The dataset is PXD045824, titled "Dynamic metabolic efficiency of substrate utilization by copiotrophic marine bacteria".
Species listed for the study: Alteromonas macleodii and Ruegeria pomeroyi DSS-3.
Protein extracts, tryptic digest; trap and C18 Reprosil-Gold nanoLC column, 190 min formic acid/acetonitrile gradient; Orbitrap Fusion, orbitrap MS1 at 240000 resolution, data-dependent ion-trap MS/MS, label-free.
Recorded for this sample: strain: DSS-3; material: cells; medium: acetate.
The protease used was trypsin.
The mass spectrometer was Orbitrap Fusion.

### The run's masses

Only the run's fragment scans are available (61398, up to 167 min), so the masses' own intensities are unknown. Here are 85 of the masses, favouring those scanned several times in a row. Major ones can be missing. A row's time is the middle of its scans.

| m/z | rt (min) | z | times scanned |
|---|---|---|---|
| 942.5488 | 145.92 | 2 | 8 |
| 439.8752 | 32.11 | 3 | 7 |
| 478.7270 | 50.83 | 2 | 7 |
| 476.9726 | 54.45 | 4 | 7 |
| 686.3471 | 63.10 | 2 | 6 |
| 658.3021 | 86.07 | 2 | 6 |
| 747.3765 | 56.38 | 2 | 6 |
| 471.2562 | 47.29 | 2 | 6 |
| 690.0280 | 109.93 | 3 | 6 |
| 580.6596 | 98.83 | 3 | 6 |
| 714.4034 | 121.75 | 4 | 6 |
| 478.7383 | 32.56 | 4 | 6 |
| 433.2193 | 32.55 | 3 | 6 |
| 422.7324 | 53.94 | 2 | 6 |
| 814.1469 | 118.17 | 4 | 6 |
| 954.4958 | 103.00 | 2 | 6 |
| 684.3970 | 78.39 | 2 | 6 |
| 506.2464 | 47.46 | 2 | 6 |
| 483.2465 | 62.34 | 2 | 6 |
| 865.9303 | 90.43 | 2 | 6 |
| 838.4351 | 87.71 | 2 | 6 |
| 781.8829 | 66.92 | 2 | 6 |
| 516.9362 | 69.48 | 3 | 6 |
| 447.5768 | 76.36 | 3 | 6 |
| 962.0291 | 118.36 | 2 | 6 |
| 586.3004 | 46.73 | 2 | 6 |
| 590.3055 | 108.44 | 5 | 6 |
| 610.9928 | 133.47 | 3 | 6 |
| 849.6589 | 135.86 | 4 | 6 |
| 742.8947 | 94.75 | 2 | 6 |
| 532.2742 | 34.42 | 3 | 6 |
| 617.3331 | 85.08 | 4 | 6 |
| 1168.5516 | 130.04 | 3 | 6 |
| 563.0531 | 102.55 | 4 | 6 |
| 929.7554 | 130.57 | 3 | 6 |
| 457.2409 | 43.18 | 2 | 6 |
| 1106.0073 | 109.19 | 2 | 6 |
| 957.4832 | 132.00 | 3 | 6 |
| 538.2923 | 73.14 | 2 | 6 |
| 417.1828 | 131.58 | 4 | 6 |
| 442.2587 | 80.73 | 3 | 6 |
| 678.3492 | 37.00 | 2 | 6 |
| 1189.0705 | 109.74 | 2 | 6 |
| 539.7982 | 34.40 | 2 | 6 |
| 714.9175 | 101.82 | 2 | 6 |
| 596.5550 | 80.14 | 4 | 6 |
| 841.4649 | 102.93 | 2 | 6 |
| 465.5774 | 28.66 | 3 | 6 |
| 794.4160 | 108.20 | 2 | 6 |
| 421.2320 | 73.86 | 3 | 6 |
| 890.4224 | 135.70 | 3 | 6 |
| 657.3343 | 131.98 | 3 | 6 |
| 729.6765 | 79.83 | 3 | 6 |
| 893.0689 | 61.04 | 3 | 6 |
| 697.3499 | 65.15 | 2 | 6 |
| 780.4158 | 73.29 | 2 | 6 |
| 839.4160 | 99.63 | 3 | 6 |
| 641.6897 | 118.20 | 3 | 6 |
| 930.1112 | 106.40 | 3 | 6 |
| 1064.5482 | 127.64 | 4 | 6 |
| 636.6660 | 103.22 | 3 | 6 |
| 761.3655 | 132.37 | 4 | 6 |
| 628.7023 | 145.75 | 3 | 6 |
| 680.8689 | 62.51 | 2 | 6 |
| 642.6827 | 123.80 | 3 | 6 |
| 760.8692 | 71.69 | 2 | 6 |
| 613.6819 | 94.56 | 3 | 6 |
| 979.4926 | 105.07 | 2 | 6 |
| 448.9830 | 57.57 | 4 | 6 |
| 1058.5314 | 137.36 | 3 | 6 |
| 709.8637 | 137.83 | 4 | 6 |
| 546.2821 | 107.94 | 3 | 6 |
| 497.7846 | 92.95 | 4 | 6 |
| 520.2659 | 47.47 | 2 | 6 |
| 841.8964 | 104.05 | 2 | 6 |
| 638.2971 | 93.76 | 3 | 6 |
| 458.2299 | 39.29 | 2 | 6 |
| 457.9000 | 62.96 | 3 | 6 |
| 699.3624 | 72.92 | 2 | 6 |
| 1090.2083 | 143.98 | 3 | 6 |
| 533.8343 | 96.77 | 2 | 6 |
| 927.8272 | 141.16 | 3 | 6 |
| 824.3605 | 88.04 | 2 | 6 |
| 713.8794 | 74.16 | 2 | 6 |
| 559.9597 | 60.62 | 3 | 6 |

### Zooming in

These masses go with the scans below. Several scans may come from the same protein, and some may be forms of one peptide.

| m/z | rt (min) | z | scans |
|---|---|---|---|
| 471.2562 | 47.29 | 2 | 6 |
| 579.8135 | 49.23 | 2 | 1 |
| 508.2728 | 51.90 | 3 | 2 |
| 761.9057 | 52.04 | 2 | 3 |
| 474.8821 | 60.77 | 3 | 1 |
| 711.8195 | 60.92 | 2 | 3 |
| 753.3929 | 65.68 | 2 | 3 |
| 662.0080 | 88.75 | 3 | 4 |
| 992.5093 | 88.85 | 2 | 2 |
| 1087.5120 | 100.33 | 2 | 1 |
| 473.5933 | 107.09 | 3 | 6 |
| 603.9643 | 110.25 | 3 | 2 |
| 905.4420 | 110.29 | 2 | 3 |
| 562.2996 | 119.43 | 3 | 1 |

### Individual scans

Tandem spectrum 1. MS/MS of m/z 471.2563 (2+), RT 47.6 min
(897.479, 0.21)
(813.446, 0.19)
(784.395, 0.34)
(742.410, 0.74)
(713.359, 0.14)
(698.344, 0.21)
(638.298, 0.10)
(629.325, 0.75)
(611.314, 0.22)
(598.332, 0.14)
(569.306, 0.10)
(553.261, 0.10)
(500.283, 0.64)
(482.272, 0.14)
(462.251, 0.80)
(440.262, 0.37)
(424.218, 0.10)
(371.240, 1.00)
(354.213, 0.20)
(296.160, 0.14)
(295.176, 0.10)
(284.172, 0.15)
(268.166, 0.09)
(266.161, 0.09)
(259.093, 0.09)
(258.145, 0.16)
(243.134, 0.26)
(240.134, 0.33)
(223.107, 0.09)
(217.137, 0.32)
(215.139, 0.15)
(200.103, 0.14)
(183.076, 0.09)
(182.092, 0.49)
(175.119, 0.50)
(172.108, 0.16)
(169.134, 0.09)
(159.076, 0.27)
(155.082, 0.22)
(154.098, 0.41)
Peak assignments: y1 +R = 175.119; y3 +PV = 371.240; y4 +E = 500.283; y5 +E = 629.325; y6 +L = 742.410; y7 +A = 813.446; b2 +QA = 200.103; y3-17 = 354.213; y4-18 = 482.272; y5-18 = 611.314; b2-18 = 182.092; b2-17 = 183.076; b3-18 = 295.176; b3-17 = 296.160; b4-18 = 424.218; b5-18 = 553.261; a2 = 172.108; parent-18^2+ = 462.251; internal LE-28 = 215.139; internal LE = 243.134; internal EE = 259.093
Putative peptide: QALEEPVR
P(correct): 99%
Other possibilities: none in contention

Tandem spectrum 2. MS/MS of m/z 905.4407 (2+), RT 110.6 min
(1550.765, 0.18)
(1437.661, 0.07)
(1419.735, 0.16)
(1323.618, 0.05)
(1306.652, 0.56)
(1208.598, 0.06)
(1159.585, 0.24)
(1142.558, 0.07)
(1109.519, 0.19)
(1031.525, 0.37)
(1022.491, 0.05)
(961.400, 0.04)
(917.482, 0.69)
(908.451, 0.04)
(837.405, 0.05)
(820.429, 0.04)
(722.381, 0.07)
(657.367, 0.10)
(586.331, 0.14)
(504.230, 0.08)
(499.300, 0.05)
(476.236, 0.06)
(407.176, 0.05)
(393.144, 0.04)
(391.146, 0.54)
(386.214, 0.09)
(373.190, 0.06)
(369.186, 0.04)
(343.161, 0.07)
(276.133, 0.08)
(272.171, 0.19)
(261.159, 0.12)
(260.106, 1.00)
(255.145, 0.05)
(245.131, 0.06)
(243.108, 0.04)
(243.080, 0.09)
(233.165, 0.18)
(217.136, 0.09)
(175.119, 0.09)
Peak assignments: y1 +R = 175.119; y2 +P = 272.171; y3 +N = 386.214; y4 +L = 499.300; y5 +S = 586.331; y6 +A = 657.367; y7 +Y = 820.429; y8 +P = 917.482; y9 +N = 1031.525; y10 +Q = 1159.585; y11 +F = 1306.652; y12 +I = 1419.735; y13 +M = 1550.765; b2 +MQ = 260.106; b3 +M = 391.146; b4 +I = 504.230; y2-17 = 255.145; y3-17 = 369.186; y10-17 = 1142.558; b2-17 = 243.080; a4 = 476.236; internal MI-28 = 217.136; internal IF-28 = 233.165; internal QN = 243.108; internal MI = 245.131; internal IF = 261.159; internal FQ = 276.133; internal QMI = 373.190
Putative peptide: MQMIFQNPYASLNPR
P(correct): 99%
Other possibilities: none in contention

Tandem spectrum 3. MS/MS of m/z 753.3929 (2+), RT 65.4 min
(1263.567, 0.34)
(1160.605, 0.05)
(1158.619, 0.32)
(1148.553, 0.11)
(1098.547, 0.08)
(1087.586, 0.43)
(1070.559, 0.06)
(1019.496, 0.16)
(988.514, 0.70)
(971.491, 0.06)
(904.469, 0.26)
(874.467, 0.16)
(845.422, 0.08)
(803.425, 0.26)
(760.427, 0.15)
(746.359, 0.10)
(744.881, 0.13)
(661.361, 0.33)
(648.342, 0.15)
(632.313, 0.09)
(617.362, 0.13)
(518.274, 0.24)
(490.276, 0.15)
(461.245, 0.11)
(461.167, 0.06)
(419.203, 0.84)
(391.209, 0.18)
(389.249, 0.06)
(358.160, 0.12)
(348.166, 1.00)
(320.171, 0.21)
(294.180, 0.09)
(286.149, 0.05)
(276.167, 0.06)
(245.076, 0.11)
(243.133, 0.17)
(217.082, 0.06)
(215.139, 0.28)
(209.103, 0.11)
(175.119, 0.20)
Peak assignments: y1 +R = 175.119; y4 +SAQ = 461.245; y6 +SL = 661.361; y7 +V = 760.427; y8 +N = 874.467; y9 +N = 988.514; y10 +V = 1087.586; y11 +A = 1158.619; y12^2+ +H = 648.342; b3 +(-17.03)-QVH = 348.166; b4 +A = 419.203; b5 +V = 518.274; b6 +N = 632.313; b7 +N = 746.359; b8 +V = 845.422; y2-17 = 286.149; y9-17 = 971.491; y10-17 = 1070.559; a3 = 320.171; a4 = 391.209; a5 = 490.276; parent-17^2+ = 744.881; internal HA = 209.103
Putative peptide: (-17.03)-QVHAVNNVSLSAQR
P(correct): 99%
Other possibilities: none in contention
Looks chimeric with: LEDEDTGEVELTR, 2+, precursor 753.35. Ions: b2 = 243.133; y2 = 276.167; b3 = 358.160; y3 = 389.249; y5 = 617.362; y7 = 803.425; y8 = 904.469; y9 = 1019.496; y11 = 1263.567

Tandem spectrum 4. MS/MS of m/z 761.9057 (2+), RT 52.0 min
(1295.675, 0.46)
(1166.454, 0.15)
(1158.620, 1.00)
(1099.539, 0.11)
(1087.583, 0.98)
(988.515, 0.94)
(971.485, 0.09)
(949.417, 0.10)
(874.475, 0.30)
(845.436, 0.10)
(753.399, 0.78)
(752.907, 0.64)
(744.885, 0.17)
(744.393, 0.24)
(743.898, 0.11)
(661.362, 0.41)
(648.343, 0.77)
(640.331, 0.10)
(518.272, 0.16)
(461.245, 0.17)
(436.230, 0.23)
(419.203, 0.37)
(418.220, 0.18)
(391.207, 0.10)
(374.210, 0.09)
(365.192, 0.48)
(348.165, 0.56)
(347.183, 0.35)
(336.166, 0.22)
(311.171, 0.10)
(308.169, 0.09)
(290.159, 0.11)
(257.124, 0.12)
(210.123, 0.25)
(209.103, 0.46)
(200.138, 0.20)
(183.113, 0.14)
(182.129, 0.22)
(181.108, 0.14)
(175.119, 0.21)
Compared with scan 3, this peptide measures about 17.03 Da heavier. Recurring here: scan 3's y1, y4, y6, y8, y9, y10, y11 and y12^2+. Moved by the same mass: that scan's b3 to 365.192, b4 to 436.230.
Peak assignments: y1 +R = 175.119; y3 +AQ = 374.210; y4 +S = 461.245; y6 +SL = 661.362; y8 +NV = 874.475; y9 +N = 988.515; y10 +V = 1087.583; y11 +A = 1158.620; y12 +H = 1295.675; y12^2+ = 648.343; b3 +QVH = 365.192; b4 +A = 436.230; y9-17 = 971.485; b2-18 = 210.123; b3-18 = 347.183; b3-17 = 348.165; b4-18 = 418.220; b4-17 = 419.203; b5-17 = 518.272; a2 = 200.138; parent-18^2+ = 752.907; parent-17^2+ = 753.399; internal HA-28 = 181.108; internal HA = 209.103; internal VHA = 308.169
Putative peptide: QVHAVNNVSLSAQR
P(correct): 99%
Other possibilities: none in contention

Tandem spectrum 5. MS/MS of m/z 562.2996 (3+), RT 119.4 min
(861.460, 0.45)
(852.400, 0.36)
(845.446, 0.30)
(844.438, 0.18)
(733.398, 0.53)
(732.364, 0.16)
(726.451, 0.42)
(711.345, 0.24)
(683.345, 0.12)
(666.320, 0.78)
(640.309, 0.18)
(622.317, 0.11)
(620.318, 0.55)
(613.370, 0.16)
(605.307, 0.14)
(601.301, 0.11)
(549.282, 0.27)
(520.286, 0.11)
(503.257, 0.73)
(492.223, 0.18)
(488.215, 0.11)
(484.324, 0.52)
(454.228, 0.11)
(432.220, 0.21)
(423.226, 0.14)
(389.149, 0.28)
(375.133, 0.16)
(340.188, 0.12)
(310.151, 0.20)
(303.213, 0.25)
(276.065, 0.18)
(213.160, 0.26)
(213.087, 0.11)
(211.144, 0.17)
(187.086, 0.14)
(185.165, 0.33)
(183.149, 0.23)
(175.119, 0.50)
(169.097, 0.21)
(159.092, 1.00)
Peak assignments: none
Putative peptide: not identified
Seems to contain ions of: THAPLPDLILEPLVR, 3+, precursor 562.00. Ions: y1 = 175.119; b3 = 310.151; y4 = 484.324; b5 = 520.286; y5 = 613.370; y6 = 726.451; b7 = 732.364; b8 = 845.446

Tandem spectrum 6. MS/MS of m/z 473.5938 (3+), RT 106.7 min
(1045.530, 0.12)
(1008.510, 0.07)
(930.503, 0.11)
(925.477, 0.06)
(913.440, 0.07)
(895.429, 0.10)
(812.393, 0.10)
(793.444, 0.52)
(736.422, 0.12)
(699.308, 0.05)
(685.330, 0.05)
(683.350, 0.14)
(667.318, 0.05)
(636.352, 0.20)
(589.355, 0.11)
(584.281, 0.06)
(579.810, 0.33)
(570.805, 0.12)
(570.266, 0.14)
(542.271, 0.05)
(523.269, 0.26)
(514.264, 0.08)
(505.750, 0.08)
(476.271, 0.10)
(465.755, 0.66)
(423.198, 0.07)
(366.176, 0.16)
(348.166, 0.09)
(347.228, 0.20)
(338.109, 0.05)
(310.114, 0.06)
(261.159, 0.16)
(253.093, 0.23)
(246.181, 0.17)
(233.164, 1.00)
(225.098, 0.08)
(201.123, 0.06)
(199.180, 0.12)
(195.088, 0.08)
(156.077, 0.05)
Peak assignments: y2 +VK = 246.181; y3 +T = 347.228; y4 +E = 476.271; y5 +L = 589.355; y6 +F = 736.422; y7 +G = 793.444; y8 +H = 930.503; y8^2+ = 465.755; y9 +D = 1045.530; y9^2+ = 523.269; y10^2+ +L = 579.810; y11^2+ +L = 636.352; b2 +FL = 261.159; b6 = 683.350; y9-18^2+ = 514.264; y10-18^2+ = 570.805; a2 = 233.164; internal HG = 195.088; internal TV = 201.123; internal DH-28 = 225.098; internal DH = 253.093; internal DHG = 310.114; internal LDH = 366.176; internal LDHG = 423.198
Putative peptide: FLLDHGFLETVK
P(correct): 99%
Other possibilities: none in contention

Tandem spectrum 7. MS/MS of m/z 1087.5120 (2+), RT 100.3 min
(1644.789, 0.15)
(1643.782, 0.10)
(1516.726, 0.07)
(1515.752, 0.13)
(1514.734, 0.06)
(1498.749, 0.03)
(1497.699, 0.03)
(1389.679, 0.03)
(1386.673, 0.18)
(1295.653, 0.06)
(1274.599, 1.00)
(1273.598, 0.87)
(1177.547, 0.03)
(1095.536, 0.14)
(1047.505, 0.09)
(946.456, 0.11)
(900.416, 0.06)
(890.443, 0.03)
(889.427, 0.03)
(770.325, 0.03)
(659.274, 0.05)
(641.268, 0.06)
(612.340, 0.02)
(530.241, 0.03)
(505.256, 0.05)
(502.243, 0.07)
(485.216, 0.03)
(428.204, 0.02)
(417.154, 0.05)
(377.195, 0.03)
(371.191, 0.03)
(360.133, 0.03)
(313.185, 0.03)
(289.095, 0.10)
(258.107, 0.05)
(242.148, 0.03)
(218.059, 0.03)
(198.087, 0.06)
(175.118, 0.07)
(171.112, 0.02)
Peak assignments: none
Putative peptide: no peptide assigned
Seems to contain ions of: GC(+57.02)AAGLEQLPETGPTWQAMR, 2+, precursor 1087.01. Ions: y1 = 175.118; b2 = 218.059; b3 = 289.095; b4 = 360.133; y3 = 377.195; b5 = 417.154; y4 = 505.256; b6 = 530.241; y8 = 946.456; y9 = 1047.505; y11 = 1273.598; y13 = 1514.734; y14 = 1643.782

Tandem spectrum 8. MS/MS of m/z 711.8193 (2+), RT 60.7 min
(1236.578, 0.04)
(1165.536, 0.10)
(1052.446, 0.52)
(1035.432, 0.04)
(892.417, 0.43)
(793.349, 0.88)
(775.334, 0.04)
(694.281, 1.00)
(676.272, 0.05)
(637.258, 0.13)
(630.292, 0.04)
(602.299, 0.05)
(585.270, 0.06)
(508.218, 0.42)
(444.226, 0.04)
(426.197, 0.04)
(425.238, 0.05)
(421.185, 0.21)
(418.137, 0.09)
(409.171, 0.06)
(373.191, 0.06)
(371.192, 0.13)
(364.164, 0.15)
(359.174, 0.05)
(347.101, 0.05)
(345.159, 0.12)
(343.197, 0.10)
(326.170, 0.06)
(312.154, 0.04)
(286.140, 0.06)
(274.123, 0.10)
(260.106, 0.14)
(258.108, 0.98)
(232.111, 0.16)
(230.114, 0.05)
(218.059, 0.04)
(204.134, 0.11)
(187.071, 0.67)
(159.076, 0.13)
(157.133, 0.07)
Peak assignments: y2 +GK = 204.134; y3 +C(+57.02) = 364.164; y4 +G = 421.185; y5 +S = 508.218; y6 +E = 637.258; y7 +G = 694.281; y8 +V = 793.349; y9 +V = 892.417; y10 +C(+57.02) = 1052.446; y11 +L = 1165.536; y12 +A = 1236.578; b2 +GE = 187.071; b3 +A = 258.108; b4 +L = 371.192; b6 +C(+57.02)V = 630.292; y7-18 = 676.272; y8-18 = 775.334; a2 = 159.076; a3 = 230.114; a4 = 343.197; a6 = 602.299; internal GC(+57.02) = 218.059; internal C(+57.02)V-28 = 232.111; internal C(+57.02)V = 260.106; internal LC(+57.02) = 274.123; internal VGE = 286.140; internal ALC(+57.02) = 345.159; internal C(+57.02)VV = 359.174; internal LC(+57.02)V = 373.191; internal ALC(+57.02)V = 444.226
Putative peptide: GEALC(+57.02)VVGESGC(+57.02)GK
P(correct): 99%
Other possibilities: none in contention

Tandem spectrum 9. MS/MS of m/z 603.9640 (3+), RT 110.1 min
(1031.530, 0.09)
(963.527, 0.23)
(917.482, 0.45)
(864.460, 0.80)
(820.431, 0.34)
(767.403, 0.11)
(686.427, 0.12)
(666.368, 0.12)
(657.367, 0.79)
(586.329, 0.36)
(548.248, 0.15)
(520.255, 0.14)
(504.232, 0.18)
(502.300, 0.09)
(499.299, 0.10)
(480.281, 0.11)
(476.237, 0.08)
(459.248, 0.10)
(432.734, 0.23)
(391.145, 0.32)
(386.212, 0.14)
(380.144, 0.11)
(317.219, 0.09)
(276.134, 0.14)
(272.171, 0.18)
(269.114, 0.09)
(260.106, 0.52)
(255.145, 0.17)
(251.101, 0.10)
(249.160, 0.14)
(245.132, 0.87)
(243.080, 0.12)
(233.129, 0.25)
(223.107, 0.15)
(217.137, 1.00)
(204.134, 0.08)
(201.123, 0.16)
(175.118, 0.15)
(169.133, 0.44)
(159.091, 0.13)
Same neutral mass as scan 2, at another charge and at about the same time. Recurring here: that scan's y2, y3, y4, y5, y6, y7, y8 and y9.
Peak assignments: y1 +R = 175.118; y2 +P = 272.171; y3 +N = 386.212; y4 +L = 499.299; y5 +S = 586.329; y6 +A = 657.367; y7 +Y = 820.431; y8 +P = 917.482; y8^2+ = 459.248; y9 +N = 1031.530; b2 +MQ = 260.106; b3 +M = 391.145; b4 +I = 504.232; y2-17 = 255.145; b2-17 = 243.080; a4 = 476.237; internal SL = 201.123; internal FQ = 276.134; internal QMIF = 520.255
Putative peptide: MQMIFQNPYASLNPR
P(correct): 99%
Other possibilities: none in contention
Looks chimeric with: IMVPTWYLGK, 2+, precursor 604.33. Ions: y2 = 204.134; b2 = 245.132; y3 = 317.219; y4 = 480.281; y6 = 767.403; y7 = 864.460; y8 = 963.527

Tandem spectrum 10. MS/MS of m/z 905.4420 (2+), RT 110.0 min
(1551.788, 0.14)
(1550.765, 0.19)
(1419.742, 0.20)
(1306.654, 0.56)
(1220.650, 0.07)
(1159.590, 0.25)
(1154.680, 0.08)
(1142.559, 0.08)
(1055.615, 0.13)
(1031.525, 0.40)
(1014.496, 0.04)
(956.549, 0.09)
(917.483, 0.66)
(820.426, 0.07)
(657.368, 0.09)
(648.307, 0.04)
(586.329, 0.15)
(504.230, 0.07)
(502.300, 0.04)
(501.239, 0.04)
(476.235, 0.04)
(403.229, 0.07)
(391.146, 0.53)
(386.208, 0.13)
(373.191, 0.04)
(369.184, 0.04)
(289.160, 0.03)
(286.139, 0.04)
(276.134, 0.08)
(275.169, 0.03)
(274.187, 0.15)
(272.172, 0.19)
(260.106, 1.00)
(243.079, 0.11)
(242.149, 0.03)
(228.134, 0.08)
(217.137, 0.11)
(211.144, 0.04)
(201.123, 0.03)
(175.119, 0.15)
The same neutral mass as scan 9, at another charge and at about the same time. Shared peaks include scan 9's b4, y1, y2, y5, y6, y7, y8 and y9.
Peak assignments: y1 +R = 175.119; y2 +P = 272.172; y5 +SLN = 586.329; y6 +A = 657.368; y7 +Y = 820.426; y8 +P = 917.483; y9 +N = 1031.525; y10 +Q = 1159.590; y11 +F = 1306.654; y12 +I = 1419.742; y13 +M = 1550.765; b2 +MQ = 260.106; b3 +M = 391.146; b4 +I = 504.230; y3-17 = 369.184; y9-17 = 1014.496; y10-17 = 1142.559; b2-17 = 243.079; a4 = 476.235; internal SL = 201.123; internal LN = 228.134; internal FQ = 276.134; internal QMI = 373.191
Putative peptide: MQMIFQNPYASLNPR
P(correct): 99%
Other possibilities: none in contention

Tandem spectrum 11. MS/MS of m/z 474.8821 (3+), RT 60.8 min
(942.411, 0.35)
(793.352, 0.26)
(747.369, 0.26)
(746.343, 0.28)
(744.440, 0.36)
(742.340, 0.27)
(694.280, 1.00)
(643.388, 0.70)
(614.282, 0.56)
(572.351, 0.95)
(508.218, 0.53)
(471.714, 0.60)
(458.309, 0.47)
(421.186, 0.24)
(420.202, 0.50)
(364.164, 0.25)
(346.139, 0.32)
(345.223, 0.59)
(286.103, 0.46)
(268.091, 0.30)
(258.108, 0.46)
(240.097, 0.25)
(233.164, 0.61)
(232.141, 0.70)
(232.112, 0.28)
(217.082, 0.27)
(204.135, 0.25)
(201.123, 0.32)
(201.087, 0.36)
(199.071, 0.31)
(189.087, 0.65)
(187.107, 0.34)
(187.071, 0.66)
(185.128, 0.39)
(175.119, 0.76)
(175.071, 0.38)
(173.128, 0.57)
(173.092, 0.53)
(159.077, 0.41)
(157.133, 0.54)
The same neutral mass as scan 8, at another charge and at about the same time. Shared peaks include that scan's b2, b3, y2, y3, y4, y5, y7 and y8.
Peak assignments: y2 +GK = 204.135; y3 +C(+57.02) = 364.164; y4 +G = 421.186; y5 +S = 508.218; y7 +GE = 694.280; y8 +V = 793.352; b2 +GE = 187.071; b3 +A = 258.108; y2-17 = 187.107; b3-18 = 240.097; a2 = 159.077
Putative peptide: GEALC(+57.02)VVGESGC(+57.02)GK
P(correct): 99%
Other possibilities: none in contention

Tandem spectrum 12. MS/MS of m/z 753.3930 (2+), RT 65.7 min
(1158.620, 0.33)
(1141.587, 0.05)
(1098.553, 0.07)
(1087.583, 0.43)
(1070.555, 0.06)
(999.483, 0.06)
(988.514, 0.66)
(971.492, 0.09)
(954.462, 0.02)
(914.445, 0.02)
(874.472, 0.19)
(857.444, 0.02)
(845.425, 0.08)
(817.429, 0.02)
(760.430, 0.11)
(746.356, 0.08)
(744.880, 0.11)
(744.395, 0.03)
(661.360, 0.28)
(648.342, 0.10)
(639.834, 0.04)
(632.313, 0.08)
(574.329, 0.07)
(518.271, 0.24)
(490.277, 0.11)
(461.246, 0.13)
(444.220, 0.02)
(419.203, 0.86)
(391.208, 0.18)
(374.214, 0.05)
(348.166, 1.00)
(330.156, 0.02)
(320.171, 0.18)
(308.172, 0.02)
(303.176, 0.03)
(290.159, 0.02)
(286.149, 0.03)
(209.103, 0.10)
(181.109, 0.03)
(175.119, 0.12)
The same precursor as scan 3 and at about the same time. The peaks in common include scan 3's y4, y6, y7, y8, y9, y10, y11 and y12^2+.
Peak assignments: y1 +R = 175.119; y2 +Q = 303.176; y3 +A = 374.214; y4 +S = 461.246; y5 +L = 574.329; y6 +S = 661.360; y7 +V = 760.430; y8 +N = 874.472; y9 +N = 988.514; y10 +V = 1087.583; y11 +A = 1158.620; y12^2+ +H = 648.342; b3 +(-17.03)-QVH = 348.166; b4 +A = 419.203; b5 +V = 518.271; b6 +N = 632.313; b7 +N = 746.356; b8 +V = 845.425; y2-17 = 286.149; y4-17 = 444.220; y8-17 = 857.444; y9-17 = 971.492; y10-17 = 1070.555; y11-17 = 1141.587; y12-17^2+ = 639.834; b3-18 = 330.156; b9-18 = 914.445; a3 = 320.171; a4 = 391.208; a5 = 490.277; a8 = 817.429; parent-18^2+ = 744.395; parent-17^2+ = 744.880; internal HA-28 = 181.109; internal HA = 209.103; internal VHA = 308.172
Putative peptide: (-17.03)-QVHAVNNVSLSAQR
P(correct): 99%
Other possibilities: none in contention

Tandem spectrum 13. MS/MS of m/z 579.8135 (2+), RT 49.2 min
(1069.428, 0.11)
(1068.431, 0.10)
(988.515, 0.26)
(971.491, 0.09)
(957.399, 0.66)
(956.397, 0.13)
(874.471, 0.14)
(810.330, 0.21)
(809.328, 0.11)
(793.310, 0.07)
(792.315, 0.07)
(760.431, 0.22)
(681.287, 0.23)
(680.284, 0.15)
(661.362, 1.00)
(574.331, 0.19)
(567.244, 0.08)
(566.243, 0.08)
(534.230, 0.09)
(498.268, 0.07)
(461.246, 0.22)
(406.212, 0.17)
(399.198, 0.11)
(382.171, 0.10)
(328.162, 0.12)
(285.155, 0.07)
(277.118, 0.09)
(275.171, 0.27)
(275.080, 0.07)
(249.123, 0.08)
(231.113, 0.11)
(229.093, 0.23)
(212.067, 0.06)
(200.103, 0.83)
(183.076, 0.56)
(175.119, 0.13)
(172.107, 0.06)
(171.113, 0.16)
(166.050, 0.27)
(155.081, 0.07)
Relative to scan 4, this peptide measures about 364.18 Da lighter. Shared peaks include that scan's y1, y4, y6, y8 and y9.
Peak assignments: y1 +R = 175.119; y4 +SAQ = 461.246; y5 +L = 574.331; y6 +S = 661.362; y7 +V = 760.431; y8 +N = 874.471; y9 +N = 988.515; b2 +AV = 171.113; b3 +N = 285.155; b4 +N = 399.198; b5 +V = 498.268; y9-17 = 971.491; b4-17 = 382.171; internal VNN = 328.162
Putative peptide: AVNNVSLSAQR
P(correct): 99%
Other possibilities: none in contention

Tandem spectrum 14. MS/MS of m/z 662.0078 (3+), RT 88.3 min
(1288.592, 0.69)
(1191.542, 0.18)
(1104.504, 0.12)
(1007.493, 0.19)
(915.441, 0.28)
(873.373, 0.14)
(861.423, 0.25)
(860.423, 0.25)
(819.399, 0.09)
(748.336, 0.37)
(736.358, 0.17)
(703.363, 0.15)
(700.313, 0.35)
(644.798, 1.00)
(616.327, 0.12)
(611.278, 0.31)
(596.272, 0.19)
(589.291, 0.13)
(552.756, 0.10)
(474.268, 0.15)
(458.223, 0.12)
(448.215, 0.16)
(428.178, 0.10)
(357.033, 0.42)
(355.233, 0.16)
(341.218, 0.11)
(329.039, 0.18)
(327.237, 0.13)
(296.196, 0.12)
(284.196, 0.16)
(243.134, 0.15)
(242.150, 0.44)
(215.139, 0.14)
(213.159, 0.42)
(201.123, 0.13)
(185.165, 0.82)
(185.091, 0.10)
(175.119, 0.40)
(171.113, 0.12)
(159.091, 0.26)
Peak assignments: y1 +R = 175.119; y4 +SGE = 448.215; y5 +Y = 611.278; y6 +H = 748.336; y7 +I = 861.423; y10 +GGE = 1104.504; y10^2+ = 552.756; y11 +S = 1191.542; y11^2+ = 596.272; y12 +P = 1288.592; y12^2+ = 644.798; b2 +LV = 213.159; b3 +A = 284.196; b4 +G = 341.218; y13-18^2+ = 700.313; a2 = 185.165; internal VA = 171.113; internal PS = 185.091; internal LE-28 = 215.139; internal AGL = 242.150; internal LE = 243.134; internal AGLL = 355.233; internal PSGGE = 428.178
Putative peptide: LVAGLLEPSGGEIHYSGER
P(correct): 99%
Other possibilities: none in contention

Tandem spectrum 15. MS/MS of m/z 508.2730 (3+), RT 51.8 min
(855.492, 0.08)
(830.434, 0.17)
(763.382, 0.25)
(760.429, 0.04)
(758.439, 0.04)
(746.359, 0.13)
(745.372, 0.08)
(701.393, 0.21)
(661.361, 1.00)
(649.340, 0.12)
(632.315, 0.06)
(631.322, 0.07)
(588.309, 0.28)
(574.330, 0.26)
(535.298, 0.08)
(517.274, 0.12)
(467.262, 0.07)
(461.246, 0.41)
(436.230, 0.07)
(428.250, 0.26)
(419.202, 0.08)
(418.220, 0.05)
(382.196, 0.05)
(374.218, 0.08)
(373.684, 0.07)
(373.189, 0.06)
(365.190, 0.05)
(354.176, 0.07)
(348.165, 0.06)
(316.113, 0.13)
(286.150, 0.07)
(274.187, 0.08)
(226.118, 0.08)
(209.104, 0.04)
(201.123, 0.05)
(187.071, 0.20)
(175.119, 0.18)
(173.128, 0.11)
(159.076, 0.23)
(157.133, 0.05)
Same neutral mass as scan 4, in a different charge state and at about the same time. Shared peaks include scan 4's b3, b4, y1, y3, y4 and y6.
Peak assignments: y1 +R = 175.119; y3 +AQ = 374.218; y4 +S = 461.246; y5 +L = 574.330; y6 +S = 661.361; y7 +V = 760.429; b3 +QVH = 365.190; b4 +A = 436.230; b5 +V = 535.298; b6 +N = 649.340; b7 +N = 763.382; b7^2+ = 382.196; y2-17 = 286.150; b3-17 = 348.165; b4-18 = 418.220; b4-17 = 419.202; b6-17 = 632.315; b7-18 = 745.372; b7-17 = 746.359; b7-18^2+ = 373.189; b7-17^2+ = 373.684; internal SA = 159.076; internal SL-28 = 173.128; internal SL = 201.123; internal HA = 209.104
Putative peptide: QVHAVNNVSLSAQR
P(correct): 99%
Other possibilities: none in contention

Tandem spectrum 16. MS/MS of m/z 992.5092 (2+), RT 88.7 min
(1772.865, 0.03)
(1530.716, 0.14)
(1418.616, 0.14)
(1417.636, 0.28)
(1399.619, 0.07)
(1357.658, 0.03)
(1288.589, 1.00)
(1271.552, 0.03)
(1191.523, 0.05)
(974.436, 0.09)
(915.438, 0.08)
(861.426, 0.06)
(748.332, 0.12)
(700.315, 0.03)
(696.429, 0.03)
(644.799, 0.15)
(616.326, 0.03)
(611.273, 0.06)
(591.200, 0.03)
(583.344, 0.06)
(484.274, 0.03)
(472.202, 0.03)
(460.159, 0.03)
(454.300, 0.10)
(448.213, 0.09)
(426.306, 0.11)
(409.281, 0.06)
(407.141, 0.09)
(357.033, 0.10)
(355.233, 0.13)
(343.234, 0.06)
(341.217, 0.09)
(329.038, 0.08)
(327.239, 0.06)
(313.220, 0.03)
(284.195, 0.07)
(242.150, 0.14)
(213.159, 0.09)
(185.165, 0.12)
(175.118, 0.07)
The same neutral mass as scan 14, in a different charge state and at about the same time. Shared peaks include that scan's y1, y4, y5, y6, y7, y11, y12 and y12^2+.
Peak assignments: y1 +R = 175.118; y4 +SGE = 448.213; y5 +Y = 611.273; y6 +H = 748.332; y7 +I = 861.426; y11 = 1191.523; y12 +P = 1288.589; y12^2+ = 644.799; y13 +E = 1417.636; y14 +L = 1530.716; b2 +LV = 213.159; b3 +A = 284.195; b4 +G = 341.217; b5 +L = 454.300; b7 +LE = 696.429; y12-17 = 1271.552; y13-18 = 1399.619; y13-18^2+ = 700.315; a2 = 185.165; a4 = 313.220; a5 = 426.306; internal AGL = 242.150; internal AGLL = 355.233
Putative peptide: LVAGLLEPSGGEIHYSGER
P(correct): 99%
Other possibilities: none in contention

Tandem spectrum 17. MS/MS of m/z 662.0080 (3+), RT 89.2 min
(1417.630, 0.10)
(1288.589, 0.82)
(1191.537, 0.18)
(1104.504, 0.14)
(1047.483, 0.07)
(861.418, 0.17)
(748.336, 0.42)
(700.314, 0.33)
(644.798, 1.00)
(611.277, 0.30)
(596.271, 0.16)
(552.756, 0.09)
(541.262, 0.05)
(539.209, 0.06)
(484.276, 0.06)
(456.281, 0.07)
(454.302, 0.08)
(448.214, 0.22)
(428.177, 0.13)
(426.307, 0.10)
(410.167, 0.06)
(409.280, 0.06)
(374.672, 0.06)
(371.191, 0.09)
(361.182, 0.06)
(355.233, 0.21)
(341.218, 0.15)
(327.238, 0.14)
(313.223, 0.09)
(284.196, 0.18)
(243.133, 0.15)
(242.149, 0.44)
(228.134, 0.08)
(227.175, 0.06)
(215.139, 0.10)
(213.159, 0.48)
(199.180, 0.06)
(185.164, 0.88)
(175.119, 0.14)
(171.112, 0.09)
Same precursor as scan 14. The peaks in common include scan 14's y6, y7, y10, y10^2+, y11, y11^2+, y12 and y12^2+.
Peak assignments: y1 +R = 175.119; y3 +GE = 361.182; y4 +S = 448.214; y5 +Y = 611.277; y6 +H = 748.336; y6^2+ = 374.672; y7 +I = 861.418; y9 +GE = 1047.483; y10 +G = 1104.504; y10^2+ = 552.756; y11 +S = 1191.537; y11^2+ = 596.271; y12 +P = 1288.589; y12^2+ = 644.798; y13 +E = 1417.630; b2 +LV = 213.159; b3 +A = 284.196; b4 +G = 341.218; b5 +L = 454.302; y13-18^2+ = 700.314; a2 = 185.164; a4 = 313.223; a5 = 426.307; internal VA = 171.112; internal LL-28 = 199.180; internal LE-28 = 215.139; internal LL = 227.175; internal VAG = 228.134; internal AGL = 242.149; internal LE = 243.133; internal AGLL = 355.233; internal PSGGE = 428.177; internal PSGGEI = 541.262
Putative peptide: LVAGLLEPSGGEIHYSGER
P(correct): 99%
Other possibilities: none in contention

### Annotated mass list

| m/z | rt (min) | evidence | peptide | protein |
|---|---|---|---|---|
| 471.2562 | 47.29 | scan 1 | QALEEPVR | Oligopeptide/dipeptide ABC transporter, ATP-binding protein (Q5LLY7) |
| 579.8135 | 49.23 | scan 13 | AVNNVSLSAQR | Oligopeptide/dipeptide ABC transporter, ATP-binding protein (Q5LLY7) |
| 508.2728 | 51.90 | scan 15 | QVHAVNNVSLSAQR | Oligopeptide/dipeptide ABC transporter, ATP-binding protein (Q5LLY7) |
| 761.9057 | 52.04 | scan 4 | QVHAVNNVSLSAQR | Oligopeptide/dipeptide ABC transporter, ATP-binding protein (Q5LLY7) |
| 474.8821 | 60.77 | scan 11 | GEALC(+57.02)VVGESGC(+57.02)GK | Oligopeptide/dipeptide ABC transporter, ATP-binding protein (Q5LLY7) |
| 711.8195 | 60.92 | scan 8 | GEALC(+57.02)VVGESGC(+57.02)GK | Oligopeptide/dipeptide ABC transporter, ATP-binding protein (Q5LLY7) |
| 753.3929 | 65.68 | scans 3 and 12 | (-17.03)-QVHAVNNVSLSAQR | Oligopeptide/dipeptide ABC transporter, ATP-binding protein (Q5LLY7) |
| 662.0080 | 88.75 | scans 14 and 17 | LVAGLLEPSGGEIHYSGER | Oligopeptide/dipeptide ABC transporter, ATP-binding protein (Q5LLY7) |
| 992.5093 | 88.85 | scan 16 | LVAGLLEPSGGEIHYSGER | Oligopeptide/dipeptide ABC transporter, ATP-binding protein (Q5LLY7) |
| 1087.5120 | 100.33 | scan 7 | unknown | - |
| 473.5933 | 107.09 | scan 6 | FLLDHGFLETVK | Oligopeptide/dipeptide ABC transporter, ATP-binding protein (Q5LLY7) |
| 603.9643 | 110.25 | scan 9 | MQMIFQNPYASLNPR | Oligopeptide/dipeptide ABC transporter, ATP-binding protein (Q5LLY7) |
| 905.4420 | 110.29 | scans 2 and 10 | MQMIFQNPYASLNPR | Oligopeptide/dipeptide ABC transporter, ATP-binding protein (Q5LLY7) |
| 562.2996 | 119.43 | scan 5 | unknown | - |

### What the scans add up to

- Scans 1, 2, 3, 4, 6, 8, 9, 10, 11, 12, 13, 14, 15, 16 and 17: 7 peptides of Oligopeptide/dipeptide ABC transporter, ATP-binding protein (SPO3778, Q5LLY7). These scans cover residues 19-30, 42-69, 75-93, 109-123 and 128-135 of its 342 residues.